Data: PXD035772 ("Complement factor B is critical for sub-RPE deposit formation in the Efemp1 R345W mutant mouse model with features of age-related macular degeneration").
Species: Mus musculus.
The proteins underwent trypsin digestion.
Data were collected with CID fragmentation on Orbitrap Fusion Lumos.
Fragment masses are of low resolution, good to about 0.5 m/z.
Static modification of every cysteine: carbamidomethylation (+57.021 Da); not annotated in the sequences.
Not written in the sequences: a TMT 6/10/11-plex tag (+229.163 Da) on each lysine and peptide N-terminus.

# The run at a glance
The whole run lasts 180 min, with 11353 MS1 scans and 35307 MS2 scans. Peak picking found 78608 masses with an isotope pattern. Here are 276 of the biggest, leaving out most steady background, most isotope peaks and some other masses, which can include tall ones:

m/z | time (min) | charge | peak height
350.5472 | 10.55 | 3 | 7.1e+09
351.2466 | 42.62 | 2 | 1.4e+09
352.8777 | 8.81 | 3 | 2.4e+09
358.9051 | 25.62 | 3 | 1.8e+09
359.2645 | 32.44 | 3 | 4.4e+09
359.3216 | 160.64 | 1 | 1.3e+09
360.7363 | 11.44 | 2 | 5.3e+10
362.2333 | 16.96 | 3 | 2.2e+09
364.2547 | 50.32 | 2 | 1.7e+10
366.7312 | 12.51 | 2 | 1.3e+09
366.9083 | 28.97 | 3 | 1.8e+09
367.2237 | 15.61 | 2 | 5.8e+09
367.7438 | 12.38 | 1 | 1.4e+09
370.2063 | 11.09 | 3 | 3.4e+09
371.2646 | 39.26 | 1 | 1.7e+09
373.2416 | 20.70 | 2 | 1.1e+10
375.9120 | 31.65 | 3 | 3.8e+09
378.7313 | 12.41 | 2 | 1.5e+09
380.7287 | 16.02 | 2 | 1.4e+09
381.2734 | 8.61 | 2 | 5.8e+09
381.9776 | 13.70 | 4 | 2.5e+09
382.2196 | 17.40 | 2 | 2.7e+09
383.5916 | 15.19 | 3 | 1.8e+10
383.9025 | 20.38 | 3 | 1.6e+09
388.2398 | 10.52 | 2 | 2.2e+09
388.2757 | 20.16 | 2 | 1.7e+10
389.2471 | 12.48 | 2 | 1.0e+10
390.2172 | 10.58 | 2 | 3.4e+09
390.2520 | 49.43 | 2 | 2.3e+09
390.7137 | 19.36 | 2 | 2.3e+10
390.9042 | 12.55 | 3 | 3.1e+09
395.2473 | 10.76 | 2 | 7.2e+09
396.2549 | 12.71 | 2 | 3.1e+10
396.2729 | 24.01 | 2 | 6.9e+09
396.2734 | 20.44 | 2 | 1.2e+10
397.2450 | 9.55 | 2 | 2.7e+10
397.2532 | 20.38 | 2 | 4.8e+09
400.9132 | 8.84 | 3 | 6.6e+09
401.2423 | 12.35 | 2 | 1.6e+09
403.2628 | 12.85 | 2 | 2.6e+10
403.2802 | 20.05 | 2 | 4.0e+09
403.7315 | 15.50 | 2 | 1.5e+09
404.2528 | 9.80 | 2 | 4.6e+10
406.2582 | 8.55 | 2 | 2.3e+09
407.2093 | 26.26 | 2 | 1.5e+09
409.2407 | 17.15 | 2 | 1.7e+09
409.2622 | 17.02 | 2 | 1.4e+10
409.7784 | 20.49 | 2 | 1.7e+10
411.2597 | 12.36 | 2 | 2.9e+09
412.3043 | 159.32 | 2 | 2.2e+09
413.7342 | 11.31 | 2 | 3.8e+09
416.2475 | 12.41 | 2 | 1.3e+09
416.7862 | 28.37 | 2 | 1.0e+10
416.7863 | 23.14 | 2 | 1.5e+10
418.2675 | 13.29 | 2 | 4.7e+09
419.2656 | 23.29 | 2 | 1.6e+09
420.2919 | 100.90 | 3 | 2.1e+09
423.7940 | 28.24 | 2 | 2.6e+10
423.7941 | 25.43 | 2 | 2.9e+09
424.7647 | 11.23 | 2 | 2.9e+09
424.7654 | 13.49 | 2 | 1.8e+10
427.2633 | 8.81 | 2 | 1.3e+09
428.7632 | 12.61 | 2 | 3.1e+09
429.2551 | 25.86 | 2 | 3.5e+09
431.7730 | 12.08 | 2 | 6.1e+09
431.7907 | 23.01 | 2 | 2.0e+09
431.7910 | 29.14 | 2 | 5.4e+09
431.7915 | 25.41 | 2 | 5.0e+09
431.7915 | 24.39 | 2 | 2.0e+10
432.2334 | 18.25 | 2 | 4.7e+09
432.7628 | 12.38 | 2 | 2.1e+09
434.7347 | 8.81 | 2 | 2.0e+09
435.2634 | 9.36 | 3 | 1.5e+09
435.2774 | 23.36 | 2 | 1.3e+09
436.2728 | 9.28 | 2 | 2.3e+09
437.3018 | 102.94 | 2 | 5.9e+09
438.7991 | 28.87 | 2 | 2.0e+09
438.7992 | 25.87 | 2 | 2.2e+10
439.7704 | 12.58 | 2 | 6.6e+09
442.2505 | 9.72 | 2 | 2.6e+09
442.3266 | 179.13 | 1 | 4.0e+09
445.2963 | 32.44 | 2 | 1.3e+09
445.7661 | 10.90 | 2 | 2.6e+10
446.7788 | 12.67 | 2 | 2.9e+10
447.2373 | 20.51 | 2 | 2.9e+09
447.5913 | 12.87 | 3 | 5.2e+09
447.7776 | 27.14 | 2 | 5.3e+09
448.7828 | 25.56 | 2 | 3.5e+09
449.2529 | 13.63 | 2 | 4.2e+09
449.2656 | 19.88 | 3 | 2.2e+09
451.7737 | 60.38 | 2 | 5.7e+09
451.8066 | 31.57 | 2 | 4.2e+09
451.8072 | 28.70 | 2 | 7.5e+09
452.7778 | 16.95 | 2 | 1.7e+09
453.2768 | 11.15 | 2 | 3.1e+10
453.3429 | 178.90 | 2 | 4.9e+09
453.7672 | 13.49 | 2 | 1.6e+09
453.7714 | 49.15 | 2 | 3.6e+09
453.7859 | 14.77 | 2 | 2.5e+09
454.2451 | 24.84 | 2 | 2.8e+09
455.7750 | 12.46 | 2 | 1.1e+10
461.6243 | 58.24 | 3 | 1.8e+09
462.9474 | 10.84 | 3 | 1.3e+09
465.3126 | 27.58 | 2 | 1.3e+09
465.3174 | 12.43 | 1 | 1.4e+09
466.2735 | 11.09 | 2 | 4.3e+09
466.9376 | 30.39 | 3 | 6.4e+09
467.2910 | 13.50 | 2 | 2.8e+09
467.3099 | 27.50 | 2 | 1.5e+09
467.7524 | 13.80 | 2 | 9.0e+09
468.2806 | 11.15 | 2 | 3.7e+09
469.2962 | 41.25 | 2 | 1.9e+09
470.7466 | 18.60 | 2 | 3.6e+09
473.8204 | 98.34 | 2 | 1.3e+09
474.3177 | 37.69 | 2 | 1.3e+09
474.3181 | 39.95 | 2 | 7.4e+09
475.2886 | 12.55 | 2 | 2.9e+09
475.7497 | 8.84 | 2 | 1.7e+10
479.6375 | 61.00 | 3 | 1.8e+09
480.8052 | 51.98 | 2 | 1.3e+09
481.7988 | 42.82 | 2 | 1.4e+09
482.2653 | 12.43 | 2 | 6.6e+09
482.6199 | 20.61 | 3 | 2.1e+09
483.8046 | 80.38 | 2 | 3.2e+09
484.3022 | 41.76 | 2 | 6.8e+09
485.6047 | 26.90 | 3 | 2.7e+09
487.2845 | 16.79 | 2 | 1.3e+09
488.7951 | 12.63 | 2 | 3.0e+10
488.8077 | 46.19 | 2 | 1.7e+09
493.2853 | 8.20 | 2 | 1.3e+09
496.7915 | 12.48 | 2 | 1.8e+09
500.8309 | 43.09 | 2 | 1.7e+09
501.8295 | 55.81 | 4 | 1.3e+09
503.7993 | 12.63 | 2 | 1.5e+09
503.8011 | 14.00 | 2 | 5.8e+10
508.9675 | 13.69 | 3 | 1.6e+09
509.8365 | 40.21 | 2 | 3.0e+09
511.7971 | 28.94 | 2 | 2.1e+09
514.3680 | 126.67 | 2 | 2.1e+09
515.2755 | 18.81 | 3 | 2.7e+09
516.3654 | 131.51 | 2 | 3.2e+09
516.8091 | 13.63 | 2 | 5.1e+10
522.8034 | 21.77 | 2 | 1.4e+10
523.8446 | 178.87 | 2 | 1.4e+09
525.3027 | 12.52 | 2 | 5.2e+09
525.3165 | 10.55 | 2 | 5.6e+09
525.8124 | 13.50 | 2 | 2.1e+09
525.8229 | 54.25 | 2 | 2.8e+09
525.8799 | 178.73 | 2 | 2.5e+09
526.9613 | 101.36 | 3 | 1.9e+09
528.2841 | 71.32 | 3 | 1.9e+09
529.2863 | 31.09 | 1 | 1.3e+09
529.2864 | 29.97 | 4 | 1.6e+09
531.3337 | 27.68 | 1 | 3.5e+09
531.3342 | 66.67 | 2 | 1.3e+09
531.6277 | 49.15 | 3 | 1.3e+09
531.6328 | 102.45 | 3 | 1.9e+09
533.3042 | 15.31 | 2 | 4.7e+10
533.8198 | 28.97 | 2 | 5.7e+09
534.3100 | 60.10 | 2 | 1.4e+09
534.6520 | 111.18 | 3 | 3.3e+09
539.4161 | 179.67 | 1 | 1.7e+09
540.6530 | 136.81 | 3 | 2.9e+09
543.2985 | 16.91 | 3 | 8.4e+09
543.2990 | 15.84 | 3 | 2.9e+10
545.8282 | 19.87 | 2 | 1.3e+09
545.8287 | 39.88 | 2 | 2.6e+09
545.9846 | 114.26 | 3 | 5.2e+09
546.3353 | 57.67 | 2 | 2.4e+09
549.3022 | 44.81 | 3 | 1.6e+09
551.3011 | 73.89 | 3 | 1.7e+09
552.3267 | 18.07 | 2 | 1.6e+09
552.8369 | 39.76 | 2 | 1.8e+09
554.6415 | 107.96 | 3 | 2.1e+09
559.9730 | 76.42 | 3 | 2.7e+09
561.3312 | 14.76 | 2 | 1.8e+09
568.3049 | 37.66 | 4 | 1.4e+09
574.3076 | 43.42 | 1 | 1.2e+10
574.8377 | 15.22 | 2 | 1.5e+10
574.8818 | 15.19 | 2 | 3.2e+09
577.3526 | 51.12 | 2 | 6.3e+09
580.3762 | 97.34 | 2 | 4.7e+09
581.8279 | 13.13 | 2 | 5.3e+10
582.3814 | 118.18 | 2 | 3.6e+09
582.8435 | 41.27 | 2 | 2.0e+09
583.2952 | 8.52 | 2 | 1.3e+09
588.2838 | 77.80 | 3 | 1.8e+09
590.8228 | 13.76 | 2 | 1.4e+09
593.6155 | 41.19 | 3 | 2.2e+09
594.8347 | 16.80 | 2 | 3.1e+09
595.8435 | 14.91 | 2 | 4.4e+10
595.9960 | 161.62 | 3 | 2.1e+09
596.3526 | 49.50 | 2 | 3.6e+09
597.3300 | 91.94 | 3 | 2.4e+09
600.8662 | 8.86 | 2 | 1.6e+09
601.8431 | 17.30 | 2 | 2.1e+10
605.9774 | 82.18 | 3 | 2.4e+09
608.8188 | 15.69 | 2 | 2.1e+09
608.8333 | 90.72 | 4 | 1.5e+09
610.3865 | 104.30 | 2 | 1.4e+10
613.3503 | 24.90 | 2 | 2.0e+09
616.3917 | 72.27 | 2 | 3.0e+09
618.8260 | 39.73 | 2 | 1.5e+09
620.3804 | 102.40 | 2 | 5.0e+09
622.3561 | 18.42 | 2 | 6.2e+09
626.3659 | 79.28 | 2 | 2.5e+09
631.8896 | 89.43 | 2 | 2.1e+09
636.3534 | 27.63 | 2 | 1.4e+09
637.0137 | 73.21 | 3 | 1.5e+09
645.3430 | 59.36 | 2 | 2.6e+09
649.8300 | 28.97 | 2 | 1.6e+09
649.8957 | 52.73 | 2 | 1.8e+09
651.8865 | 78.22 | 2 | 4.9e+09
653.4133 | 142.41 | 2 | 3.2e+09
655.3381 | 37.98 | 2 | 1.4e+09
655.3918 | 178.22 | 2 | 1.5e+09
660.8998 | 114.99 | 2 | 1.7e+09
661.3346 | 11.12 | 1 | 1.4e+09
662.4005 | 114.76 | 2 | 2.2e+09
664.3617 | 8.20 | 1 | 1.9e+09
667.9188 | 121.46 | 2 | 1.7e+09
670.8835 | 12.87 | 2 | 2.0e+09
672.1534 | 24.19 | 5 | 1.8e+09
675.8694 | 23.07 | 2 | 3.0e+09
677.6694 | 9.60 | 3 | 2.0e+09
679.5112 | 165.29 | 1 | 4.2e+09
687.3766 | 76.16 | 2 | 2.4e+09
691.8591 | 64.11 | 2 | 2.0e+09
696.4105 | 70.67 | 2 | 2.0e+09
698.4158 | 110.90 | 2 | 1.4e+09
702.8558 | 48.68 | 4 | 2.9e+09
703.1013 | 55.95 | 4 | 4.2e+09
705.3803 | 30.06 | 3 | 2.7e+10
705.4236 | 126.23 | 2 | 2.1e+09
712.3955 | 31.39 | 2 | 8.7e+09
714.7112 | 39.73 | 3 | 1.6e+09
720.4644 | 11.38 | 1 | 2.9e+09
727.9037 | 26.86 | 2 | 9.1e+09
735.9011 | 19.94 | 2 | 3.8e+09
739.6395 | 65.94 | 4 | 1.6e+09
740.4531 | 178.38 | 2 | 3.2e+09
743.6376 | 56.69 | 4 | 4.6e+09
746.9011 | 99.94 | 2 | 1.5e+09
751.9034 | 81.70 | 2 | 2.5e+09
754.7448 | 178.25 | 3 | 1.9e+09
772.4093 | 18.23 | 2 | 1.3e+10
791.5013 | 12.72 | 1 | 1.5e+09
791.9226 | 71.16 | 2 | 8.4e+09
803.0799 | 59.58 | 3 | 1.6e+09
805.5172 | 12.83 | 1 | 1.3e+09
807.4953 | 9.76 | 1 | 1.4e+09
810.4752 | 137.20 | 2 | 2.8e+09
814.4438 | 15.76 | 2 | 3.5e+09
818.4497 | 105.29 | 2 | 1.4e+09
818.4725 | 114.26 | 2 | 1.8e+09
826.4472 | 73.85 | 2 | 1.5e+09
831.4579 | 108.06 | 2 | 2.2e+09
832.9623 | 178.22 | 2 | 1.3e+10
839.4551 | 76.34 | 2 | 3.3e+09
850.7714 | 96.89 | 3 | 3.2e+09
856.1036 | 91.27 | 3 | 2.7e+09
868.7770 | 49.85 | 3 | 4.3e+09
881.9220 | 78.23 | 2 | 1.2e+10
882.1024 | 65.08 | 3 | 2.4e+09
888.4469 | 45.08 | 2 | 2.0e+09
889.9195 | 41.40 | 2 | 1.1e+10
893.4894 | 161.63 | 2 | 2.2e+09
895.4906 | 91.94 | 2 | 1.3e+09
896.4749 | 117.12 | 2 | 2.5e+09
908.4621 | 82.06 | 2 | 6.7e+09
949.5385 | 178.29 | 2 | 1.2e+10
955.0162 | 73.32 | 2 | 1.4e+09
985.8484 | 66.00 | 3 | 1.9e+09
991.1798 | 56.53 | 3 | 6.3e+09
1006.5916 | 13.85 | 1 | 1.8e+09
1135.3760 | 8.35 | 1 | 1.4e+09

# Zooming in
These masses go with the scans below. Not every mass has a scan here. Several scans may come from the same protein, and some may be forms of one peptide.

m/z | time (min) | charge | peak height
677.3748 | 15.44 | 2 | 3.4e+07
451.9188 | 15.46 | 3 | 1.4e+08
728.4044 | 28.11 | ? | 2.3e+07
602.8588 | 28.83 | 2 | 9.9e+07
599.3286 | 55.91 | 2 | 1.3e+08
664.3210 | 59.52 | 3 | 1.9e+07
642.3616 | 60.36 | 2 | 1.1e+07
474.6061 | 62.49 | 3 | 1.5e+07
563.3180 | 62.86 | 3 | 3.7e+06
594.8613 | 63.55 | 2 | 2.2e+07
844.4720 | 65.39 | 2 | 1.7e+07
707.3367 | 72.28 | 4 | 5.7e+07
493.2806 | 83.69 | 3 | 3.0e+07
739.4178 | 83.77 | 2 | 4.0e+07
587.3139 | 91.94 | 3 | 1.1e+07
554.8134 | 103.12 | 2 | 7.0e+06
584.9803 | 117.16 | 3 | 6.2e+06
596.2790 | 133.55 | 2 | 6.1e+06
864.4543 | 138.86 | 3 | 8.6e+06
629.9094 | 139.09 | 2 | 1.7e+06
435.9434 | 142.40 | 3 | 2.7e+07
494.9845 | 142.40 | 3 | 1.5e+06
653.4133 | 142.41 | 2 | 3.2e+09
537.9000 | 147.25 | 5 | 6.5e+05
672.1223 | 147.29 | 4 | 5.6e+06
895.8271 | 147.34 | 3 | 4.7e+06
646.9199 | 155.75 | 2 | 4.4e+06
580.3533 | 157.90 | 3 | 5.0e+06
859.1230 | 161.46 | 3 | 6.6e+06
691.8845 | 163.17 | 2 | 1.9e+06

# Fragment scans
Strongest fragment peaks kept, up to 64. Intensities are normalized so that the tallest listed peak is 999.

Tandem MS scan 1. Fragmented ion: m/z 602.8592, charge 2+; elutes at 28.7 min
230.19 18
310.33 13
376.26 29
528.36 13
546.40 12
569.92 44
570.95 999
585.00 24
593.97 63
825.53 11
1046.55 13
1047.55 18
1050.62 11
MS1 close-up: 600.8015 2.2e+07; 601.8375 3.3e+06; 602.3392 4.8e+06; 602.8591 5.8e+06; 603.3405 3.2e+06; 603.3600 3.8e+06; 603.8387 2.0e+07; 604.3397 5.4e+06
Shortlist:
  GPQM(ox)AVK (confidence 90%)
Source protein: AHNAK nucleoprotein (Ahnak, E9Q616)
Assigned peaks: 593.97 is precursor-H2O++; 376.26 is y1; 528.36 is y3-H2O; 546.40 is y3

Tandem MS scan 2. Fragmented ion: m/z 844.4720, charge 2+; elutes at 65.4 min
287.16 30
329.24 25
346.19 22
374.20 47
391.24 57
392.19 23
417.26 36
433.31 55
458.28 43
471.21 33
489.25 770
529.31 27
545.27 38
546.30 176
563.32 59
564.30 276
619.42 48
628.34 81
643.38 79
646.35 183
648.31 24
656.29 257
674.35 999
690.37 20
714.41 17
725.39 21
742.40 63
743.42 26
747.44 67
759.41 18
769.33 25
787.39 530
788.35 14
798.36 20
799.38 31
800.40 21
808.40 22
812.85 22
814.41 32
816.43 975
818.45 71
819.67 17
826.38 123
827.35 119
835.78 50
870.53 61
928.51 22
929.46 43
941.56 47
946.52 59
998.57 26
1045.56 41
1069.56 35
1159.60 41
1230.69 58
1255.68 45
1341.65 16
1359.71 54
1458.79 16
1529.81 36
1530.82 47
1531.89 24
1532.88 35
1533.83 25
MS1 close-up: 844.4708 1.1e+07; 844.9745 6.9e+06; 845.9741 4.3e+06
Shortlist:
  VEANVQAGAGEGK (confidence 90%)
Source protein: AHNAK nucleoprotein (Ahnak, E9Q616)
Assigned peaks: 643.38 is b4; 818.45 is y7; 747.44 is y6; 742.40 is b5; 870.53 is b6; 946.52 is y8; 1230.69 is y11; 433.31 is y2; 1359.71 is y12; 619.42 is y4; 374.20 is y6++; 941.56 is b7; 1255.68 is b11; 929.46 is y8-NH3; 458.28 is b2; 1045.56 is y9; 1159.60 is y10; 545.27 is y3-NH3; 1069.56 is b9; 529.31 is b3; 743.42 is b5 isotope; 998.57 is b8; 329.24 is b1; 928.51 is y8-H2O; 725.39 is b5-NH3; 690.37 is y5; 714.41 is a5; 1341.65 is y12-H2O

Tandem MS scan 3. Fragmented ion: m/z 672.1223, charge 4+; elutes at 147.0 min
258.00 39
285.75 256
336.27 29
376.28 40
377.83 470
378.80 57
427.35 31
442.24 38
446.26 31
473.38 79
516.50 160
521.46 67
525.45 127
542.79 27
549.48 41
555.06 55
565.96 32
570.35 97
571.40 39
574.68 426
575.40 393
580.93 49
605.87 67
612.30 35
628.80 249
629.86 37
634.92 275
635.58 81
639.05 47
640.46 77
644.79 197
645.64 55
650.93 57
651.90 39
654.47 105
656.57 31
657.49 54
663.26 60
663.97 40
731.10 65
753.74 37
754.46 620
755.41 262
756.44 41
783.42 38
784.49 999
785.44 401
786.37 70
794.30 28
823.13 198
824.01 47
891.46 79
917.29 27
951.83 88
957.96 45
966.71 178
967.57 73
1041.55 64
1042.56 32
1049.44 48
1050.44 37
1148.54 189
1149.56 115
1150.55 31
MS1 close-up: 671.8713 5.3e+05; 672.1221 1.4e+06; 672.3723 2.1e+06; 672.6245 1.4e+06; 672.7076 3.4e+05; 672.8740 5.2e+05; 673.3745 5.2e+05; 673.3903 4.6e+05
Shortlist:
  VSSAPIPCPSPSPAPSAVPSPPK (confidence 99%)
Source protein: BAG family molecular chaperone regulator 3 (Bag3, Q9JLV1)
Assigned peaks: 784.49 is b6; 754.46 is y5; 377.83 is y5++; 785.44 is b6 isotope; 755.41 is y5 isotope; 285.75 is y3++; 823.13 is y15++; 966.71 is b18++; 570.35 is y3; 951.83 is y17++; 473.38 is y2; 731.10 is y13++; 1041.55 is b8; 657.49 is y4; 639.05 is y11++; 376.28 is y1; 571.40 is y3 isotope; 1042.56 is b8 isotope; 427.35 is y6++

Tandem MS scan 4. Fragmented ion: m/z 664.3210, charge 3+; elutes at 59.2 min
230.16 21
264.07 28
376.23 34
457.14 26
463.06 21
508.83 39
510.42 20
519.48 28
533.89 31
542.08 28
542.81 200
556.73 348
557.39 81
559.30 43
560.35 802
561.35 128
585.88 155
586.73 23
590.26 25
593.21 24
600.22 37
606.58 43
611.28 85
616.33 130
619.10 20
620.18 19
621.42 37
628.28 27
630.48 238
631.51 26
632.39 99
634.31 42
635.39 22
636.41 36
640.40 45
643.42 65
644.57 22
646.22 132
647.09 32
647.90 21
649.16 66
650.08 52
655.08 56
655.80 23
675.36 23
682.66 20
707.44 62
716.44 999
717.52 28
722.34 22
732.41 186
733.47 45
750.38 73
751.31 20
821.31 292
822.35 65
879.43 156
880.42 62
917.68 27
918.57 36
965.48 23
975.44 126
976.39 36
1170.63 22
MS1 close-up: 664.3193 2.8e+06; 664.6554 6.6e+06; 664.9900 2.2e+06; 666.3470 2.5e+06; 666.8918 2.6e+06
Shortlist:
  CEACAPGHFGDPSK (confidence 99%)
Source protein: Laminin subunit beta-2 (Lamb2, Q61292)
Assigned peaks: 716.44 is b11++; 560.35 is y3; 556.73 is b8++; 821.31 is b5; 630.48 is b9++; 732.41 is y5; 879.43 is y6; 585.88 is y9++; 561.35 is y3 isotope; 975.44 is b7; 750.38 is b4; 822.35 is b5 isotope; 880.42 is y6 isotope; 733.47 is y5 isotope; 508.83 is y7++; 976.39 is b7 isotope; 376.23 is y1; 590.26 is b3; 675.36 is y4; 1170.63 is y9; 722.34 is a4; 751.31 is b4 isotope

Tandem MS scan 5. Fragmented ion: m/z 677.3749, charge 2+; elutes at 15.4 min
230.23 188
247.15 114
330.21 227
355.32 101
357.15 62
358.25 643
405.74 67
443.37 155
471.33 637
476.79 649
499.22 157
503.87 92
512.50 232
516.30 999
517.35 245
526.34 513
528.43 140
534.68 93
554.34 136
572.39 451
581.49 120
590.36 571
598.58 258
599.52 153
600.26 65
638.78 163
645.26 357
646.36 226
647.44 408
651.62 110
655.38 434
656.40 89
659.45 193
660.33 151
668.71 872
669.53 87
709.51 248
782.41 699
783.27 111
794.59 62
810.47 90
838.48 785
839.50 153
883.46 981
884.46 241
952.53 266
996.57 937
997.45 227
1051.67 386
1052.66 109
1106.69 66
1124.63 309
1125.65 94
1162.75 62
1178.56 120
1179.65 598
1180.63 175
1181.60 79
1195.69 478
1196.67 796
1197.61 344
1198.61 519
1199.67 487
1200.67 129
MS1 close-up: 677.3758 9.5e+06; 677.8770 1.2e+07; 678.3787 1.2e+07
Shortlist:
  QLTHENVQR (confidence 99%)
Source protein: Splicing factor 3A subunit 3 (Sf3a3, Q9D554)
Assigned peaks: 516.30 is y4; 883.46 is y7; 996.57 is y8; 668.71 is precursor-H2O++; 838.48 is b5; 782.41 is y6; 476.79 is b6++; 358.25 is b1; 471.33 is b2; 1179.65 is b8; 590.36 is b8++; 526.34 is b7++; 572.39 is b3; 1051.67 is b7; 645.26 is y5; 952.53 is b6; 709.51 is b4; 517.35 is y4 isotope; 884.46 is y7 isotope; 330.21 is a1; 997.45 is y8 isotope; 1180.63 is b8 isotope; 499.22 is y4-NH3 or y8++; 443.37 is a2; 839.50 is b5 isotope; 554.34 is b3-H2O; 783.27 is y6 isotope; 1052.66 is b7 isotope; 355.32 is b4++; 810.47 is a5; 1162.75 is b8-NH3

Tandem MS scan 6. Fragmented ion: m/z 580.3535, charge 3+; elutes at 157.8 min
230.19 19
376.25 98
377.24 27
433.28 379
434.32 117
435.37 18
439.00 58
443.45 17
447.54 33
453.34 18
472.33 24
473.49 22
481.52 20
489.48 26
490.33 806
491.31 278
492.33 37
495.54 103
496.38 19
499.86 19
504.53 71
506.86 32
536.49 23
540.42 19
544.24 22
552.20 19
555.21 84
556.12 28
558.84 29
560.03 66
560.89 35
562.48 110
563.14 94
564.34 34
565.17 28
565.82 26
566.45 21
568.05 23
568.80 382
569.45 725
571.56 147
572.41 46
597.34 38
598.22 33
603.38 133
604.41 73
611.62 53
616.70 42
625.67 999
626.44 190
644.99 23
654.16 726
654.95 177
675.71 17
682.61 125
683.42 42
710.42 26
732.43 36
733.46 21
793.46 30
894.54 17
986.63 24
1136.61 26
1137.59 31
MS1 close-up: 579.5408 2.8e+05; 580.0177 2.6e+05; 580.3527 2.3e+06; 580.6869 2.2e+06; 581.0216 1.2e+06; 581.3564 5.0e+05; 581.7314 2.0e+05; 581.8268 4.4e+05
Shortlist:
  HLTP(ox)VTLELGGK (confidence 55%)
  H(ox)LTPVTLELGGK (confidence 20%)
The site of the modification is ambiguous.
Source protein: Aldehyde dehydrogenase, dimeric NADP-preferring (Aldh3a1, P47739) (or a close relative), if the peptide is right
Assigned peaks for the first candidate: 625.67 is b9++; 490.33 is y3; 654.16 is b10++; 568.80 is b8++; 433.28 is y2; 491.31 is y3 isotope; 603.38 is y4; 682.61 is b11++; 434.32 is y2 isotope; 495.54 is b7-H2O++; 376.25 is y1; 563.14 is b3-H2O; 504.53 is b7++; 732.43 is y5; 793.46 is b5; 377.24 is y1 isotope; 1136.61 is b8; 472.33 is y3-H2O; 733.46 is y5 isotope; 894.54 is b6

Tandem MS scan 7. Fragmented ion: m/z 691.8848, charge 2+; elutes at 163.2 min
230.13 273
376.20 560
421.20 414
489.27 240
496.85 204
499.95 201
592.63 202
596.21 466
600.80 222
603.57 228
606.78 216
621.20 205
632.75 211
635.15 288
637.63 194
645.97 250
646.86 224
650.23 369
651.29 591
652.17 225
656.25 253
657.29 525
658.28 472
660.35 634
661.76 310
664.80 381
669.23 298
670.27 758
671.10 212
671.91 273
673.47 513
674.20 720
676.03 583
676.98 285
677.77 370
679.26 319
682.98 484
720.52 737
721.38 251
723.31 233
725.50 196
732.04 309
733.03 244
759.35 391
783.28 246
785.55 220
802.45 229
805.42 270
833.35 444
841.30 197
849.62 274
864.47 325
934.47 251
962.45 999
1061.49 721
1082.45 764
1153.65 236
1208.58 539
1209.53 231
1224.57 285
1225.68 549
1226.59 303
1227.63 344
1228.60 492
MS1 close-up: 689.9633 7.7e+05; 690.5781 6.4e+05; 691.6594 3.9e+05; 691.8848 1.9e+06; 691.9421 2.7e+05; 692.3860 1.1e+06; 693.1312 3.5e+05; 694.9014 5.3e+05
Shortlist:
  ASFGQLEVFR (confidence 99%)
Source protein: AP-5 complex subunit mu-1 (Ap5m1, Q8BJ63)
Assigned peaks: 962.45 is b7; 1082.45 is y9; 1061.49 is b8; 1208.58 is b9; 682.98 is precursor-H2O++; 833.35 is b6; 421.20 is y3; 805.42 is a6; 934.47 is a7; 1209.53 is b9 isotope

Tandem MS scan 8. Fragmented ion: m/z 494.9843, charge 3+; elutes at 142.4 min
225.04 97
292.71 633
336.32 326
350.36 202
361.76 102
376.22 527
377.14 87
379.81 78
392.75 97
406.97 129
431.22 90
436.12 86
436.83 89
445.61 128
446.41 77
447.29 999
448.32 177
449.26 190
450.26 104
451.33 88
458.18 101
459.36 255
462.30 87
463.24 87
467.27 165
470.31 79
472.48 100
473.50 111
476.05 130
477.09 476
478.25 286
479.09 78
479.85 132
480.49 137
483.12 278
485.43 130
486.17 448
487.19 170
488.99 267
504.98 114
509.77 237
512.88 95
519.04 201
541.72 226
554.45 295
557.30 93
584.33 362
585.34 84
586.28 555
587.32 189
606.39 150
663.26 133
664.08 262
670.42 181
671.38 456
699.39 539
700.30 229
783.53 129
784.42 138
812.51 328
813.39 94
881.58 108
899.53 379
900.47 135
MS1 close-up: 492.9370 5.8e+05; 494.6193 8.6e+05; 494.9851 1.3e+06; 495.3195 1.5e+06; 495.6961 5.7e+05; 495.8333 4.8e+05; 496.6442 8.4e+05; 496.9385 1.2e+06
Shortlist:
  GLSVLLSHAK (confidence 99%)
Source protein: Transmembrane glycoprotein NMB (Gpnmb, Q99P91)
Assigned peaks: 447.29 is y2; 292.71 is y3++; 586.28 is b4; 699.39 is b5; 376.22 is y1; 671.38 is y4; 899.53 is b7; 584.33 is y3; 812.51 is b6; 336.32 is y4++; 554.45 is b9++; 488.99 is precursor-H2O+++; 700.30 is b5 isotope; 350.36 is b5++; 519.04 is b8++; 449.26 is y6++; 587.32 is b4 isotope; 448.32 is y2 isotope; 784.42 is y5; 900.47 is b7 isotope; 406.97 is b6++; 392.75 is y5++; 813.39 is b6 isotope; 377.14 is y1 isotope; 585.34 is y3 isotope; 470.31 is b3-NH3

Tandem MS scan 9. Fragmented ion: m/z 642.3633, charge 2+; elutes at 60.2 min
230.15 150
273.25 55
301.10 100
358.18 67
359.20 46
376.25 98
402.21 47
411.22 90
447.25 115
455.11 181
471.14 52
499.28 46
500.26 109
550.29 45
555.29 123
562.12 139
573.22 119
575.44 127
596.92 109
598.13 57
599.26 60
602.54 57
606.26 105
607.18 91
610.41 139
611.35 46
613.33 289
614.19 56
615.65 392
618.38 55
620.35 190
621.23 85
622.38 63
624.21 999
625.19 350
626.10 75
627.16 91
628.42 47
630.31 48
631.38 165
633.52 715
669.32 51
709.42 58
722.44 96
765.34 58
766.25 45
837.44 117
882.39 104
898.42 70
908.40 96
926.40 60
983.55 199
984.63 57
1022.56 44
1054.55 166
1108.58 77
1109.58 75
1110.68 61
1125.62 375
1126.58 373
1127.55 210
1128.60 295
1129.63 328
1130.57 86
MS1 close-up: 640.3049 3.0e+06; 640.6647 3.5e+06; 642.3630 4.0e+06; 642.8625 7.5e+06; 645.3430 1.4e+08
Shortlist:
  ATCFQAK (confidence 99%)
Source protein: Afamin (Afm, O89020)
Assigned peaks: 633.52 is precursor-H2O++; 983.55 is y6; 575.44 is y3; 837.44 is b5; 447.25 is y2; 882.39 is y5; 301.10 is b1; 376.25 is y1; 722.44 is y4; 908.40 is b6; 709.42 is b4; 984.63 is y6 isotope; 273.25 is a1; 402.21 is b2

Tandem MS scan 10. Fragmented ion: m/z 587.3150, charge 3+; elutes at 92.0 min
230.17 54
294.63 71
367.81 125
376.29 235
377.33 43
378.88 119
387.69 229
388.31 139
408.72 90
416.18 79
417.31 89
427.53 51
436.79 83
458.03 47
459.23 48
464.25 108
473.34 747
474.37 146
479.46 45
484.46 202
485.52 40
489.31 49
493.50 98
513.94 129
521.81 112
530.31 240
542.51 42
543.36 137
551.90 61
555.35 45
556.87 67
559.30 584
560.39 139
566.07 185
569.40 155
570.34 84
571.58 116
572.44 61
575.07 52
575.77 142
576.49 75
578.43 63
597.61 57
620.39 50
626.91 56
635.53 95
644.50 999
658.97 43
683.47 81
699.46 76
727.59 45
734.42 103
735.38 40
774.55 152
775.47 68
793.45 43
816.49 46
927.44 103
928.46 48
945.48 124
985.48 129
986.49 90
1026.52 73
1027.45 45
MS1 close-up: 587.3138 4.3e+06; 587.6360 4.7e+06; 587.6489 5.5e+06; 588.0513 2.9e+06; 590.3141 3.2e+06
Shortlist:
  GEGPELDVNM(ox)PK (confidence 99%)
Source protein: AHNAK nucleoprotein (Ahnak, E9Q616)
Assigned peaks: 644.50 is y9++ or b10++; 473.34 is y2; 376.29 is y1; 474.37 is y2 isotope; 388.31 is a2; 513.94 is b8++; 367.81 is y4++; 464.25 is b7++; 734.42 is y4; 927.44 is b7; 635.53 is b10-H2O++ or y9-H2O++; 417.31 is y5++; 416.18 is b2; 699.46 is b5; 1026.52 is b8; 620.39 is y3; 928.46 is b7 isotope; 816.49 is y5-NH3; 1027.45 is b8 isotope; 377.33 is y1 isotope; 735.38 is y4 isotope

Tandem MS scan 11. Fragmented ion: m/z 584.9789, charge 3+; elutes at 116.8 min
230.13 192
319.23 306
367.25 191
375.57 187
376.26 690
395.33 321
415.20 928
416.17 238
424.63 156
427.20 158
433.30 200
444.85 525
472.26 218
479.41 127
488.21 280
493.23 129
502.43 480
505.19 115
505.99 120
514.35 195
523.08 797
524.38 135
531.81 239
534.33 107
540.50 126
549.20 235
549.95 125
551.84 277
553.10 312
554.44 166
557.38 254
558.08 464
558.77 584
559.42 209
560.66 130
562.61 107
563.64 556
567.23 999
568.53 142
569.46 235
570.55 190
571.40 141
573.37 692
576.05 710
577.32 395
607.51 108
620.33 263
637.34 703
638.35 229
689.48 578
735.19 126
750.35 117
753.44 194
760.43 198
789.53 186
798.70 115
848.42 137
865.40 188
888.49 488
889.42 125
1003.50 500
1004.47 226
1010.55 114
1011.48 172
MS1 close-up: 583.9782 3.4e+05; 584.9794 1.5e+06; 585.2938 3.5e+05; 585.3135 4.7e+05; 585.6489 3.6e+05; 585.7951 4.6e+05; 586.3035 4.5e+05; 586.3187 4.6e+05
Shortlist:
  ISM(ox)PDVDLNM(ox)K (confidence 99%)
Source protein: AHNAK nucleoprotein (Ahnak, E9Q616)
Assigned peaks: 637.34 is y3; 376.26 is y1; 558.77 is b8++; 689.48 is b10++; 444.85 is b6++; 1003.50 is b7; 888.49 is b6; 502.43 is b7++; 577.32 is b3; 395.33 is b5++; 319.23 is y3++; 620.33 is y3-NH3; 638.35 is y3 isotope; 1004.47 is b7 isotope; 433.30 is y5++; 865.40 is y5; 789.53 is b5; 848.42 is y5-NH3; 493.23 is b7-H2O++; 540.50 is y7++; 889.42 is b6 isotope; 750.35 is y4

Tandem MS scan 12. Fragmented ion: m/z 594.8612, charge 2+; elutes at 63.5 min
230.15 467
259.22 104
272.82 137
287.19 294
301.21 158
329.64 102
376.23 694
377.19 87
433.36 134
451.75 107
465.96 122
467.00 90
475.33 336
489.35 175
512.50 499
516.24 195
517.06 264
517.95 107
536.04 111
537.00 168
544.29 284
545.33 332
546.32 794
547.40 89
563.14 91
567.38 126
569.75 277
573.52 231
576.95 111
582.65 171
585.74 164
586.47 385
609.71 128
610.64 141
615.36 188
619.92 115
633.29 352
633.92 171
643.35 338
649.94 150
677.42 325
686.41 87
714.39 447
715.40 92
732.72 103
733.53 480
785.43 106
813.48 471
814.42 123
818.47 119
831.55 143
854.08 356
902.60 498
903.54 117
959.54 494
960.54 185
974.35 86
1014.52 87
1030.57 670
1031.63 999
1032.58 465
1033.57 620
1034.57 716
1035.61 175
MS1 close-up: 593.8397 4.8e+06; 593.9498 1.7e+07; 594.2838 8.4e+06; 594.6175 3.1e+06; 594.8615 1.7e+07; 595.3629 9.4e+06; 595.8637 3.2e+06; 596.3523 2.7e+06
Shortlist:
  GPQMAVK (confidence 98%)
Source protein: AHNAK nucleoprotein (Ahnak, E9Q616)
Assigned peaks: 546.32 is y3; 376.23 is y1; 902.60 is y6; 813.48 is b6; 714.39 is b5; 643.35 is b4; 475.33 is y2; 677.42 is y4; 287.19 is b1; 615.36 is a4; 585.74 is precursor-H2O++; 814.42 is b6 isotope; 903.54 is y6 isotope; 451.75 is y6++; 785.43 is a6; 259.22 is a1; 715.40 is b5 isotope; 547.40 is y3 isotope; 686.41 is a5; 377.19 is y1 isotope

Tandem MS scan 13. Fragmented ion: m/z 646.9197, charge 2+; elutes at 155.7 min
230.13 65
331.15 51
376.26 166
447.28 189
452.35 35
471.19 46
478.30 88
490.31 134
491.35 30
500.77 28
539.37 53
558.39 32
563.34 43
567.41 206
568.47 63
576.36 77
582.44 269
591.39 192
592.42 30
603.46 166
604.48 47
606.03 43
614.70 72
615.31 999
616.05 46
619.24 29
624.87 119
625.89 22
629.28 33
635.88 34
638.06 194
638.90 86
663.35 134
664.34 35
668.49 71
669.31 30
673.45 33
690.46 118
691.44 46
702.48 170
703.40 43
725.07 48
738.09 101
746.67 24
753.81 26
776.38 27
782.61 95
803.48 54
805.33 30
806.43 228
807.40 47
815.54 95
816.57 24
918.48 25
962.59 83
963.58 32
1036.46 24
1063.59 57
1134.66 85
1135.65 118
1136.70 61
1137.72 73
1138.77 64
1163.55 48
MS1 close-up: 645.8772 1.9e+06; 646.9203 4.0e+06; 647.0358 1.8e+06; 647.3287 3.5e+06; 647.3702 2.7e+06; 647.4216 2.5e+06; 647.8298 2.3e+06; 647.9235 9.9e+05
Shortlist:
  TFIVLNK (confidence 99%)
Source protein: Sodium channel protein type 2 subunit alpha (Scn2a, B1AWN6) (or a close relative)
Assigned peaks: 638.06 is precursor-H2O++; 591.39 is b3; 702.48 is y4; 603.46 is y3; 376.26 is y1; 490.31 is y2; 690.46 is b4; 815.54 is y5; 478.30 is b2; 962.59 is y6; 803.48 is b5; 331.15 is b1; 604.48 is y3 isotope; 691.44 is b4 isotope; 703.40 is y4 isotope; 563.34 is a3; 963.58 is y6 isotope; 592.42 is b3 isotope; 491.35 is y2 isotope; 816.57 is y5 isotope

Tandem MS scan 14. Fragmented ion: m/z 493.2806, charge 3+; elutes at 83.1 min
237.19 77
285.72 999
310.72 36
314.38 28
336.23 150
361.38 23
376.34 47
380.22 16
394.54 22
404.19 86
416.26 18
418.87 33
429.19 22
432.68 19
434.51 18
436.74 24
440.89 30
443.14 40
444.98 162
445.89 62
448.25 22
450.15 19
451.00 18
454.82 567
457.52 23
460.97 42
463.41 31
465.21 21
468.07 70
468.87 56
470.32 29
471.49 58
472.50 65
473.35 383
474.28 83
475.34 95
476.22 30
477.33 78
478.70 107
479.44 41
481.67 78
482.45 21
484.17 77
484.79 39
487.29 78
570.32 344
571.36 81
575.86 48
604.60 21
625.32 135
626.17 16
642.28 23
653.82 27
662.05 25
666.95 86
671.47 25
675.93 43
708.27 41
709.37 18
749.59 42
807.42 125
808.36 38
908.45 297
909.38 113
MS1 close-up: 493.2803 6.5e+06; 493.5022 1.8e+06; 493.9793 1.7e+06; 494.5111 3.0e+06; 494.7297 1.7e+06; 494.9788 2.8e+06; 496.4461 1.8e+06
Shortlist:
  GEYEVTPPK (confidence 99%)
Source protein: AHNAK nucleoprotein (Ahnak, E9Q616)
Assigned peaks: 285.72 is y3++; 454.82 is b6++; 473.35 is y2; 570.32 is y3; 908.45 is b6; 336.23 is y4++; 807.42 is b5; 909.38 is b6 isotope; 404.19 is b5++; 474.28 is y2 isotope; 571.36 is y3 isotope; 376.34 is y1; 708.27 is b4; 808.36 is b5 isotope; 671.47 is y4; 709.37 is b4 isotope; 416.26 is b2

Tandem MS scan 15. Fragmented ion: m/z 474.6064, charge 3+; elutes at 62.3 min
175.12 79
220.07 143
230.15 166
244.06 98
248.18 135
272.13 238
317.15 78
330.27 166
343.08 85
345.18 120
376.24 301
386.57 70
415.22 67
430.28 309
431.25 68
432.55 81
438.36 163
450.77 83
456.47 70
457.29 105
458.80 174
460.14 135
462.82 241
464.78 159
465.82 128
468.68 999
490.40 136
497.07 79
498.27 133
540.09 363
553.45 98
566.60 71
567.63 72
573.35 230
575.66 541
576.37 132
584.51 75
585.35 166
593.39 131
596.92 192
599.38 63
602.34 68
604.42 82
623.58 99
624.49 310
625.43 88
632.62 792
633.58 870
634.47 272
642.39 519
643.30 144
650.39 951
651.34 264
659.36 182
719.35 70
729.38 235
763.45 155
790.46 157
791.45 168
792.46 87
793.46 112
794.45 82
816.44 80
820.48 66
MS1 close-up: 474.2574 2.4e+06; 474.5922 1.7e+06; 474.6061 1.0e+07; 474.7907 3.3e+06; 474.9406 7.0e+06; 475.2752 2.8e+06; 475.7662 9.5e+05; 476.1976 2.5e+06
Shortlist:
  SLYGLGSSRPR (confidence 99%)
Source protein: Keratin, type II cytoskeletal 7 (Krt7, Q9DCV7) (or a close relative)
Assigned peaks: 468.68 is precursor-H2O+++; 650.39 is b4; 575.66 is b9++; 624.49 is b10++; 430.28 is b2; 651.34 is b4 isotope; 272.13 is y2; 659.36 is y6; 330.27 is y6++; 763.45 is b5; 498.27 is y4-NH3 or b8++; 593.39 is b3; 553.45 is y10++; 175.12 is y1; 317.15 is b1; 602.34 is y5; 431.25 is b2 isotope; 415.22 is y8++; 820.48 is b6

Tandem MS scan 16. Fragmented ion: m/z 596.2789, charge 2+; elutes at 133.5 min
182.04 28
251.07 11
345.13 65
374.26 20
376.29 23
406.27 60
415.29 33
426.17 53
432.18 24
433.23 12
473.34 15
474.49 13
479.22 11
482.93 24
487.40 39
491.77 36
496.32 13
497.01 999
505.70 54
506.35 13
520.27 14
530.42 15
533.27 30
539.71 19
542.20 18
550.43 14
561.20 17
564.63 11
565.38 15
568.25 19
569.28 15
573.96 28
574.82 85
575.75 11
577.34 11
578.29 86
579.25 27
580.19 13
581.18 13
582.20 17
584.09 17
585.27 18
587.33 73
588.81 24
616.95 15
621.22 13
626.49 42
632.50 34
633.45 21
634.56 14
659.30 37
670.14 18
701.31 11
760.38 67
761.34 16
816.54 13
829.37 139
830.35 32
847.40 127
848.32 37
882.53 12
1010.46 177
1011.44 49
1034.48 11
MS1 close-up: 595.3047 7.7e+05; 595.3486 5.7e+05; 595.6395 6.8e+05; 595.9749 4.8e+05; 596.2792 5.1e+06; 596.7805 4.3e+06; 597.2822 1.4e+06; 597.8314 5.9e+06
Shortlist:
  NEWTSYY (confidence 99%)
Source protein: Aldehyde dehydrogenase, dimeric NADP-preferring (Aldh3a1, P47739)
Assigned peaks: 1010.46 is b6; 829.37 is b5-H2O; 847.40 is b5; 587.33 is precursor-H2O++; 760.38 is b4; 345.13 is y2; 1011.44 is b6 isotope; 659.30 is b3; 533.27 is y4; 182.04 is y1; 432.18 is y3; 761.34 is b4 isotope

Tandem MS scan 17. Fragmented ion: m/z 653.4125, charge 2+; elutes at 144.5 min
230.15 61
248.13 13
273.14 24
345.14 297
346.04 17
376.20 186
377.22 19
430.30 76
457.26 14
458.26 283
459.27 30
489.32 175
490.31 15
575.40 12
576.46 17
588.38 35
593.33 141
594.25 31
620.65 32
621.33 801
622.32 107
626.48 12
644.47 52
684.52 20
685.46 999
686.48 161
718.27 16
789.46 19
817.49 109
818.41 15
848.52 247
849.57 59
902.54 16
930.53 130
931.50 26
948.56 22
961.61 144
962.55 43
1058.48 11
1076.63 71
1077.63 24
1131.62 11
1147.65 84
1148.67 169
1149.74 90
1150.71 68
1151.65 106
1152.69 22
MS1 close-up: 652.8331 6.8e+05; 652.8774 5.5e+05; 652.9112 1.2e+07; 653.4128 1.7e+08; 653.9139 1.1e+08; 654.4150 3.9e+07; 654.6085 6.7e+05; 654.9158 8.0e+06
Shortlist:
  DLYPVIK (confidence 99%)
Source protein: Aldehyde dehydrogenase, dimeric NADP-preferring (Aldh3a1, P47739)
Assigned peaks: 685.46 is y4; 621.33 is b3; 345.14 is b1; 458.26 is b2; 848.52 is y5; 376.20 is y1; 489.32 is y2; 686.48 is y4 isotope; 961.61 is y6; 593.33 is a3; 930.53 is b6; 817.49 is b5; 622.32 is b3 isotope; 430.30 is a2; 849.57 is y5 isotope; 644.47 is precursor-H2O++; 962.55 is y6 isotope; 588.38 is y3; 459.27 is b2 isotope; 931.50 is b6 isotope; 377.22 is y1 isotope; 818.41 is b5 isotope; 490.31 is y2 isotope

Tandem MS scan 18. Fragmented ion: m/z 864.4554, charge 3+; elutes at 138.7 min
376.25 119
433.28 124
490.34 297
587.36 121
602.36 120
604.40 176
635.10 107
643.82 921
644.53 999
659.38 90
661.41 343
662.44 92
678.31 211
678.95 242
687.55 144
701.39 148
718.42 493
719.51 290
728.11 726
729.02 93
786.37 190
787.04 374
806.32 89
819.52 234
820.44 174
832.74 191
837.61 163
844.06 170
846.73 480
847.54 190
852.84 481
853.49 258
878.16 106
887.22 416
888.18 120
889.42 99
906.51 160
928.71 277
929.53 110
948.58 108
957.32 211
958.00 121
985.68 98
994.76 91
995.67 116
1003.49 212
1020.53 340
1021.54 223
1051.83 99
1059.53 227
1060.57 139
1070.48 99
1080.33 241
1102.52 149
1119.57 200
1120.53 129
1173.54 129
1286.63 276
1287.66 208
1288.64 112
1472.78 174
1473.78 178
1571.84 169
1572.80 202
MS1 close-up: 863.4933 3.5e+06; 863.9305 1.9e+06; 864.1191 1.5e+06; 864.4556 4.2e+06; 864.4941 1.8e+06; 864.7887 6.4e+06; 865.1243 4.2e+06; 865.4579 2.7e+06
Shortlist:
  LSGDGM(ox)GPVNISVVNSTGGNGGK (confidence 99%)
Source protein: Keratin, type II cytoskeletal 7 (Krt7, Q9DCV7) (or a close relative)
Assigned peaks: 643.82 is b11++; 728.11 is b13-H2O++; 718.42 is y6; 887.22 is b16++; 661.41 is y5; 1020.53 is y9; 490.34 is y3; 719.51 is y6 isotope; 928.71 is b17-H2O++; 1286.63 is b11; 1080.33 is b21++; 819.52 is y7; 1059.53 is b9; 1021.54 is y9 isotope; 1003.49 is y9-NH3; 1287.66 is b11 isotope; 1572.80 is b14 isotope; 1119.57 is y10; 786.37 is b14++; 1473.78 is b13 isotope; 604.40 is y4; 1472.78 is b13; 1571.84 is b14; 906.51 is y8; 687.55 is b12++; 1060.57 is b9 isotope; 1173.54 is b10; 1120.53 is y10 isotope; 433.28 is y2; 587.36 is y4-NH3 or b10++; 602.36 is b4; 376.25 is y1; 995.67 is y19++; 878.16 is b16-H2O++; 1051.83 is b20++; 985.68 is b19-H2O++; 662.44 is y5 isotope; 994.76 is b19++; 659.38 is b5; 806.32 is b6

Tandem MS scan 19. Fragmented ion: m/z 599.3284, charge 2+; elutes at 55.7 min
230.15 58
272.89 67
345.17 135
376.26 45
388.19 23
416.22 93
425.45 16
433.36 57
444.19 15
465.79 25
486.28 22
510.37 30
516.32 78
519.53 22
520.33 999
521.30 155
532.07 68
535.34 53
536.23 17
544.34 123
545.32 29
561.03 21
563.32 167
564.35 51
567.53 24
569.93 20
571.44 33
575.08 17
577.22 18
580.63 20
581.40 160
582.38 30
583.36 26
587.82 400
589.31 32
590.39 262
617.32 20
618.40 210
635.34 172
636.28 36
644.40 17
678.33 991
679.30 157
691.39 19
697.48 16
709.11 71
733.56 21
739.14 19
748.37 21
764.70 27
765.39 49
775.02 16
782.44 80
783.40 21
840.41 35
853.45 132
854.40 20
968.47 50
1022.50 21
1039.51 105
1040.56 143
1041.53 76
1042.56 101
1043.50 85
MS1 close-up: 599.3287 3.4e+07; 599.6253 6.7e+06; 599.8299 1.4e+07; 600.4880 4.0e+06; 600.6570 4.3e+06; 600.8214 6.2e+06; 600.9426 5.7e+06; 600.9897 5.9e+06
Shortlist:
  DAFN(deam)SGK (confidence 99%)
Source protein: Aldehyde dehydrogenase, dimeric NADP-preferring (Aldh3a1, P47739)
Assigned peaks: 520.33 is y3; 678.33 is b4; 590.39 is precursor-H2O++; 618.40 is y4-NH3; 635.34 is y4; 563.32 is b3; 679.30 is b4 isotope; 521.30 is y3 isotope; 345.17 is b1; 853.45 is y6; 416.22 is b2; 782.44 is y5; 433.36 is y2; 535.34 is a3; 564.35 is b3 isotope; 376.26 is y1; 636.28 is y4 isotope; 388.19 is a2; 748.37 is b5-NH3; 783.40 is y5 isotope; 617.32 is y4-H2O; 854.40 is y6 isotope

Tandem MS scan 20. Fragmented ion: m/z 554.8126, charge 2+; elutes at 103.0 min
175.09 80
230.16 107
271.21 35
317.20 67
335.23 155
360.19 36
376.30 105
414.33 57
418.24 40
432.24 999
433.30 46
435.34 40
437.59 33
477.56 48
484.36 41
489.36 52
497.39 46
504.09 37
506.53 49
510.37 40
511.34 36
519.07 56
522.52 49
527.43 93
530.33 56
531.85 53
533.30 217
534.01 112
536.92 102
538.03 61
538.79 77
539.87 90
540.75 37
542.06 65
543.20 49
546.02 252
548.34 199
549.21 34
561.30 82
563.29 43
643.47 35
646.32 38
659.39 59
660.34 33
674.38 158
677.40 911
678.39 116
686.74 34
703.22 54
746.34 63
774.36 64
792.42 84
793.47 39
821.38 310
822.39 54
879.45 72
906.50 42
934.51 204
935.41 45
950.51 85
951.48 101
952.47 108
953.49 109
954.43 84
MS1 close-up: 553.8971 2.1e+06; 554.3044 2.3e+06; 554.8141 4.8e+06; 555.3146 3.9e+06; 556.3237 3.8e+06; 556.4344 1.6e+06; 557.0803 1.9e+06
Shortlist:
  SDEIFLR (confidence 99%)
Source protein: Transmembrane glycoprotein NMB (Gpnmb, Q99P91)
Assigned peaks: 432.24 is b2; 677.40 is y5; 821.38 is b5; 546.02 is precursor-H2O++; 533.30 is a3; 934.51 is b6; 548.34 is y4; 674.38 is b4; 678.39 is y5 isotope; 792.42 is y6; 561.30 is b3; 175.09 is y1; 317.20 is b1; 774.36 is y6-H2O; 659.39 is y5-H2O; 414.33 is b2-H2O; 530.33 is y4-H2O; 822.39 is b5 isotope; 433.30 is b2 isotope; 935.41 is b6 isotope; 906.50 is a6; 418.24 is y3-NH3; 435.34 is y3; 646.32 is a4; 271.21 is y2-NH3; 549.21 is y4 isotope

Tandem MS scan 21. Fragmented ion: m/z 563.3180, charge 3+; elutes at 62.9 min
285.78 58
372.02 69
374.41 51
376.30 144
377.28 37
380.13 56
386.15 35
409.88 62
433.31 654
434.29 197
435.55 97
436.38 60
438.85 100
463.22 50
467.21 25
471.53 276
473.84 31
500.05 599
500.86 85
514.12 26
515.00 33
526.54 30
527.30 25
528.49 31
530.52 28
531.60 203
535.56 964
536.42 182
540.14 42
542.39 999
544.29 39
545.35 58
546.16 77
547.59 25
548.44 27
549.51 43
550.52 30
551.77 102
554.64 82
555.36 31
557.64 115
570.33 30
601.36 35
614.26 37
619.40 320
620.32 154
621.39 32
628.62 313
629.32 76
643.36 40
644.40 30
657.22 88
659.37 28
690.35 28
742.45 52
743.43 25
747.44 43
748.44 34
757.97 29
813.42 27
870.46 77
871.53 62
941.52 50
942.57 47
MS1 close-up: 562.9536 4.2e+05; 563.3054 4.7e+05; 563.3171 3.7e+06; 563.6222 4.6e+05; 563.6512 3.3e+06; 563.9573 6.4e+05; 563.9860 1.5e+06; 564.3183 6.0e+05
The same neutral mass as scan 2, in a different charge state, but 3 min earlier. Shared peaks include scan 2's b5, b6, b7, y2, y4, y5, y6 and y6++.
Shortlist:
  VEANVQAGAGEGK (confidence 99%)
Source protein: AHNAK nucleoprotein (Ahnak, E9Q616)
Assigned peaks: 535.56 is b9++; 433.31 is y2; 500.05 is b8++; 619.40 is y4; 628.62 is b11++; 471.53 is b7++; 434.29 is y2 isotope; 620.32 is y4 isotope; 376.30 is y1; 557.64 is precursor-H2O+++; 435.55 is b6++; 657.22 is b12++; 870.46 is b6; 409.88 is y7++; 742.45 is b5; 374.41 is y6++; 941.52 is b7; 747.44 is y6; 643.36 is b4; 377.28 is y1 isotope; 473.84 is y8++; 690.35 is y5; 743.43 is b5 isotope

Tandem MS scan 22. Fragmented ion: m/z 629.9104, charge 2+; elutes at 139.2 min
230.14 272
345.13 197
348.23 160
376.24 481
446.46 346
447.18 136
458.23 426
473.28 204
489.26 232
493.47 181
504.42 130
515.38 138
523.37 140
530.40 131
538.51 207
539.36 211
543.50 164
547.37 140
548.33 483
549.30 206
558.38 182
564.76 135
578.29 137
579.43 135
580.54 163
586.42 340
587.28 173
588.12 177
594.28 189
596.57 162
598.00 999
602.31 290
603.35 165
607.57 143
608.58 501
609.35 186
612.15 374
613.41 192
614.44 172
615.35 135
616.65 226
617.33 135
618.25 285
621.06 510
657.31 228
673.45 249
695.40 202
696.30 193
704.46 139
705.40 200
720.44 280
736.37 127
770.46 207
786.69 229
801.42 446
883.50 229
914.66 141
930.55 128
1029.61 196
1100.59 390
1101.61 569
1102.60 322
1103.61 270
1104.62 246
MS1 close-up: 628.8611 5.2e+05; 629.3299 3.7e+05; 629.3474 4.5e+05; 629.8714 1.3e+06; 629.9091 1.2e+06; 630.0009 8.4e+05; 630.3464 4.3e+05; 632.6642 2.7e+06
Shortlist:
  DQLALLK (confidence 50%)
  DQIALLK (confidence 50%)
Leucine and isoleucine cannot be told apart here.
Source protein: Oxysterols receptor LXR-alpha (Nr1h3, Q9Z0Y9) (or a close relative)
Assigned peaks for the first candidate: 621.06 is precursor-H2O++; 376.24 is y1; 458.23 is y6++; 586.42 is b3; 602.31 is y3; 673.45 is y4; 489.26 is y2; 883.50 is b6; 657.31 is b4; 770.46 is b5; 473.28 is b2; 345.13 is b1; 558.38 is a3; 587.28 is b3 isotope; 914.66 is y6

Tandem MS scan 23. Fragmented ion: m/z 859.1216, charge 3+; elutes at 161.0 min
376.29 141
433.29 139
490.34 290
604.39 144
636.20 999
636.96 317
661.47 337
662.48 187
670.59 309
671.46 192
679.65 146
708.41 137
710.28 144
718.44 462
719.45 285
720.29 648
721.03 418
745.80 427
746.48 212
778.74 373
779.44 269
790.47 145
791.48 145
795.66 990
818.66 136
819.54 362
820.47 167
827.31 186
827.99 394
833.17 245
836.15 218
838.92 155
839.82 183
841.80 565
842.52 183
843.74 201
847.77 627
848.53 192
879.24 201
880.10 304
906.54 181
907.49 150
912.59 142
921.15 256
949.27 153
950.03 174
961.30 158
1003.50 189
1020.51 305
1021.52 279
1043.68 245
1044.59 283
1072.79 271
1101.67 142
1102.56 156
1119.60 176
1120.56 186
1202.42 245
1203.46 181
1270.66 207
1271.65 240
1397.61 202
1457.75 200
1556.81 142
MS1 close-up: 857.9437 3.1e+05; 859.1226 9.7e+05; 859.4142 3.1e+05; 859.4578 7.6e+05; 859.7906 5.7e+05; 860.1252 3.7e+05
Compared with scan 18, this peptide measures about 16.00 Da lighter. The peaks in common include scan 18's y3, y4, y5, y6, y7, y8, y9 and y10. Shifted by that mass, divided by the ion's charge: that scan's b6 to 790.47, b11 to 1270.66, b11++ to 636.20, b12++ to 679.65, b14++ to 778.74.
Shortlist:
  LSGDGMGPVNISVVNSTGGNGGK (confidence 99%)
Source protein: Keratin, type II cytoskeletal 7 (Krt7, Q9DCV7) (or a close relative)
Assigned peaks: 636.20 is b11++; 720.29 is b13-H2O++; 718.44 is y6; 778.74 is b14++; 819.54 is y7; 661.47 is y5; 670.59 is b12-H2O++; 1020.51 is y9; 490.34 is y3; 1043.68 is b9 or b20++; 1270.66 is b11; 879.24 is b16++; 1003.50 is y9-NH3; 662.48 is y5 isotope; 906.54 is y8; 1119.60 is y10; 820.47 is y7 isotope; 1102.56 is y10-NH3; 949.27 is b18-H2O++; 679.65 is b12++; 790.47 is b6; 710.28 is y13++; 604.39 is y4; 1101.67 is y10-H2O; 376.29 is y1; 433.29 is y2

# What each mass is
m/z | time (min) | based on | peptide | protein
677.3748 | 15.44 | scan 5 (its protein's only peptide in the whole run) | QLTHENVQR | Sf3a3 (rests on one peptide)
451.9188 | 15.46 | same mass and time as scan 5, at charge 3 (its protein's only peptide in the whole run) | QLTHENVQR | Sf3a3 (rests on one peptide)
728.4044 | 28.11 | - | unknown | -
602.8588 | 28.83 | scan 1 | GPQM(ox)AVK | Ahnak
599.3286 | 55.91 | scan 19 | DAFN(deam)SGK | Aldh3a1
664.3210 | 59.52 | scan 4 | CEACAPGHFGDPSK | Lamb2
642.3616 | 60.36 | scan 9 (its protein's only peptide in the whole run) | ATCFQAK | Afm (rests on one peptide)
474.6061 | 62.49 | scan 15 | SLYGLGSSRPR | Krt7 (or a close relative)
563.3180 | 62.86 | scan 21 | VEANVQAGAGEGK | Ahnak
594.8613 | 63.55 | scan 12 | GPQMAVK | Ahnak
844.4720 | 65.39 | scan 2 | VEANVQAGAGEGK | Ahnak
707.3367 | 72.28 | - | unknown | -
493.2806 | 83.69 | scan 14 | GEYEVTPPK | Ahnak
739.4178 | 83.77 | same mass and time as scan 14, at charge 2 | GEYEVTPPK | Ahnak
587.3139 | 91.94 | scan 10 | GEGPELDVNM(ox)PK | Ahnak
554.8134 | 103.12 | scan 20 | SDEIFLR | Gpnmb
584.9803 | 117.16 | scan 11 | ISM(ox)PDVDLNM(ox)K | Ahnak
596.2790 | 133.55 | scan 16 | NEWTSYY | Aldh3a1
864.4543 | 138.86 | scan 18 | LSGDGM(ox)GPVNISVVNSTGGNGGK | Krt7 (or a close relative)
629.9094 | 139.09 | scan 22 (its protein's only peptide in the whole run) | DQLALLK (I or L uncertain) | Nr1h3 (or a close relative) (rests on one peptide)
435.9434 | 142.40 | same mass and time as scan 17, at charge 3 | DLYPVIK | Aldh3a1
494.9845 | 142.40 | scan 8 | GLSVLLSHAK | Gpnmb
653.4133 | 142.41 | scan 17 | DLYPVIK | Aldh3a1
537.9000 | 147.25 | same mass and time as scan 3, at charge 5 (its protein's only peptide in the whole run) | VSSAPIPCPSPSPAPSAVPSPPK | Bag3 (rests on one peptide)
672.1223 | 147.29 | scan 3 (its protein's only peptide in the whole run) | VSSAPIPCPSPSPAPSAVPSPPK | Bag3 (rests on one peptide)
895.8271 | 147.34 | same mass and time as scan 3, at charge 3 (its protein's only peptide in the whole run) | VSSAPIPCPSPSPAPSAVPSPPK | Bag3 (rests on one peptide)
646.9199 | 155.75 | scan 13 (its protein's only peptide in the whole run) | TFIVLNK | Scn2a (or a close relative) (rests on one peptide)
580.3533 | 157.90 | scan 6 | HLTP(ox)VTLELGGK (uncertain) | Aldh3a1 (or a close relative), if the peptide is right
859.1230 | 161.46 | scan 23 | LSGDGMGPVNISVVNSTGGNGGK | Krt7 (or a close relative)
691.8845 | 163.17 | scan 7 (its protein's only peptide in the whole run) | ASFGQLEVFR | Ap5m1 (rests on one peptide)

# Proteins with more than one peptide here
- Scans 1, 2, 10, 11, 12, 14 and 21: 5 peptides of AHNAK nucleoprotein (Ahnak, E9Q616). These scans cover residues 537-543, 714-722, 1012-1023, 1194-1204 and 5460-5472 of its 5656 residues.
- Scans 8 and 20: 2 peptides of Transmembrane glycoprotein NMB (Gpnmb, Q99P91). These scans cover residues 251-257 and 544-553 of its 574 residues.
- Scans 15, 18 and 23: 2 peptides of Keratin, type II cytoskeletal 7 (Krt7, Q9DCV7). These scans cover residues 32-42 and 397-419 of its 457 residues.
- Scans 16, 17 and 19: 3 peptides of Aldehyde dehydrogenase, dimeric NADP-preferring (Aldh3a1, P47739). These scans cover residues 13-19, 55-61 and 161-167 of its 453 residues. Scan 6 may belong here too.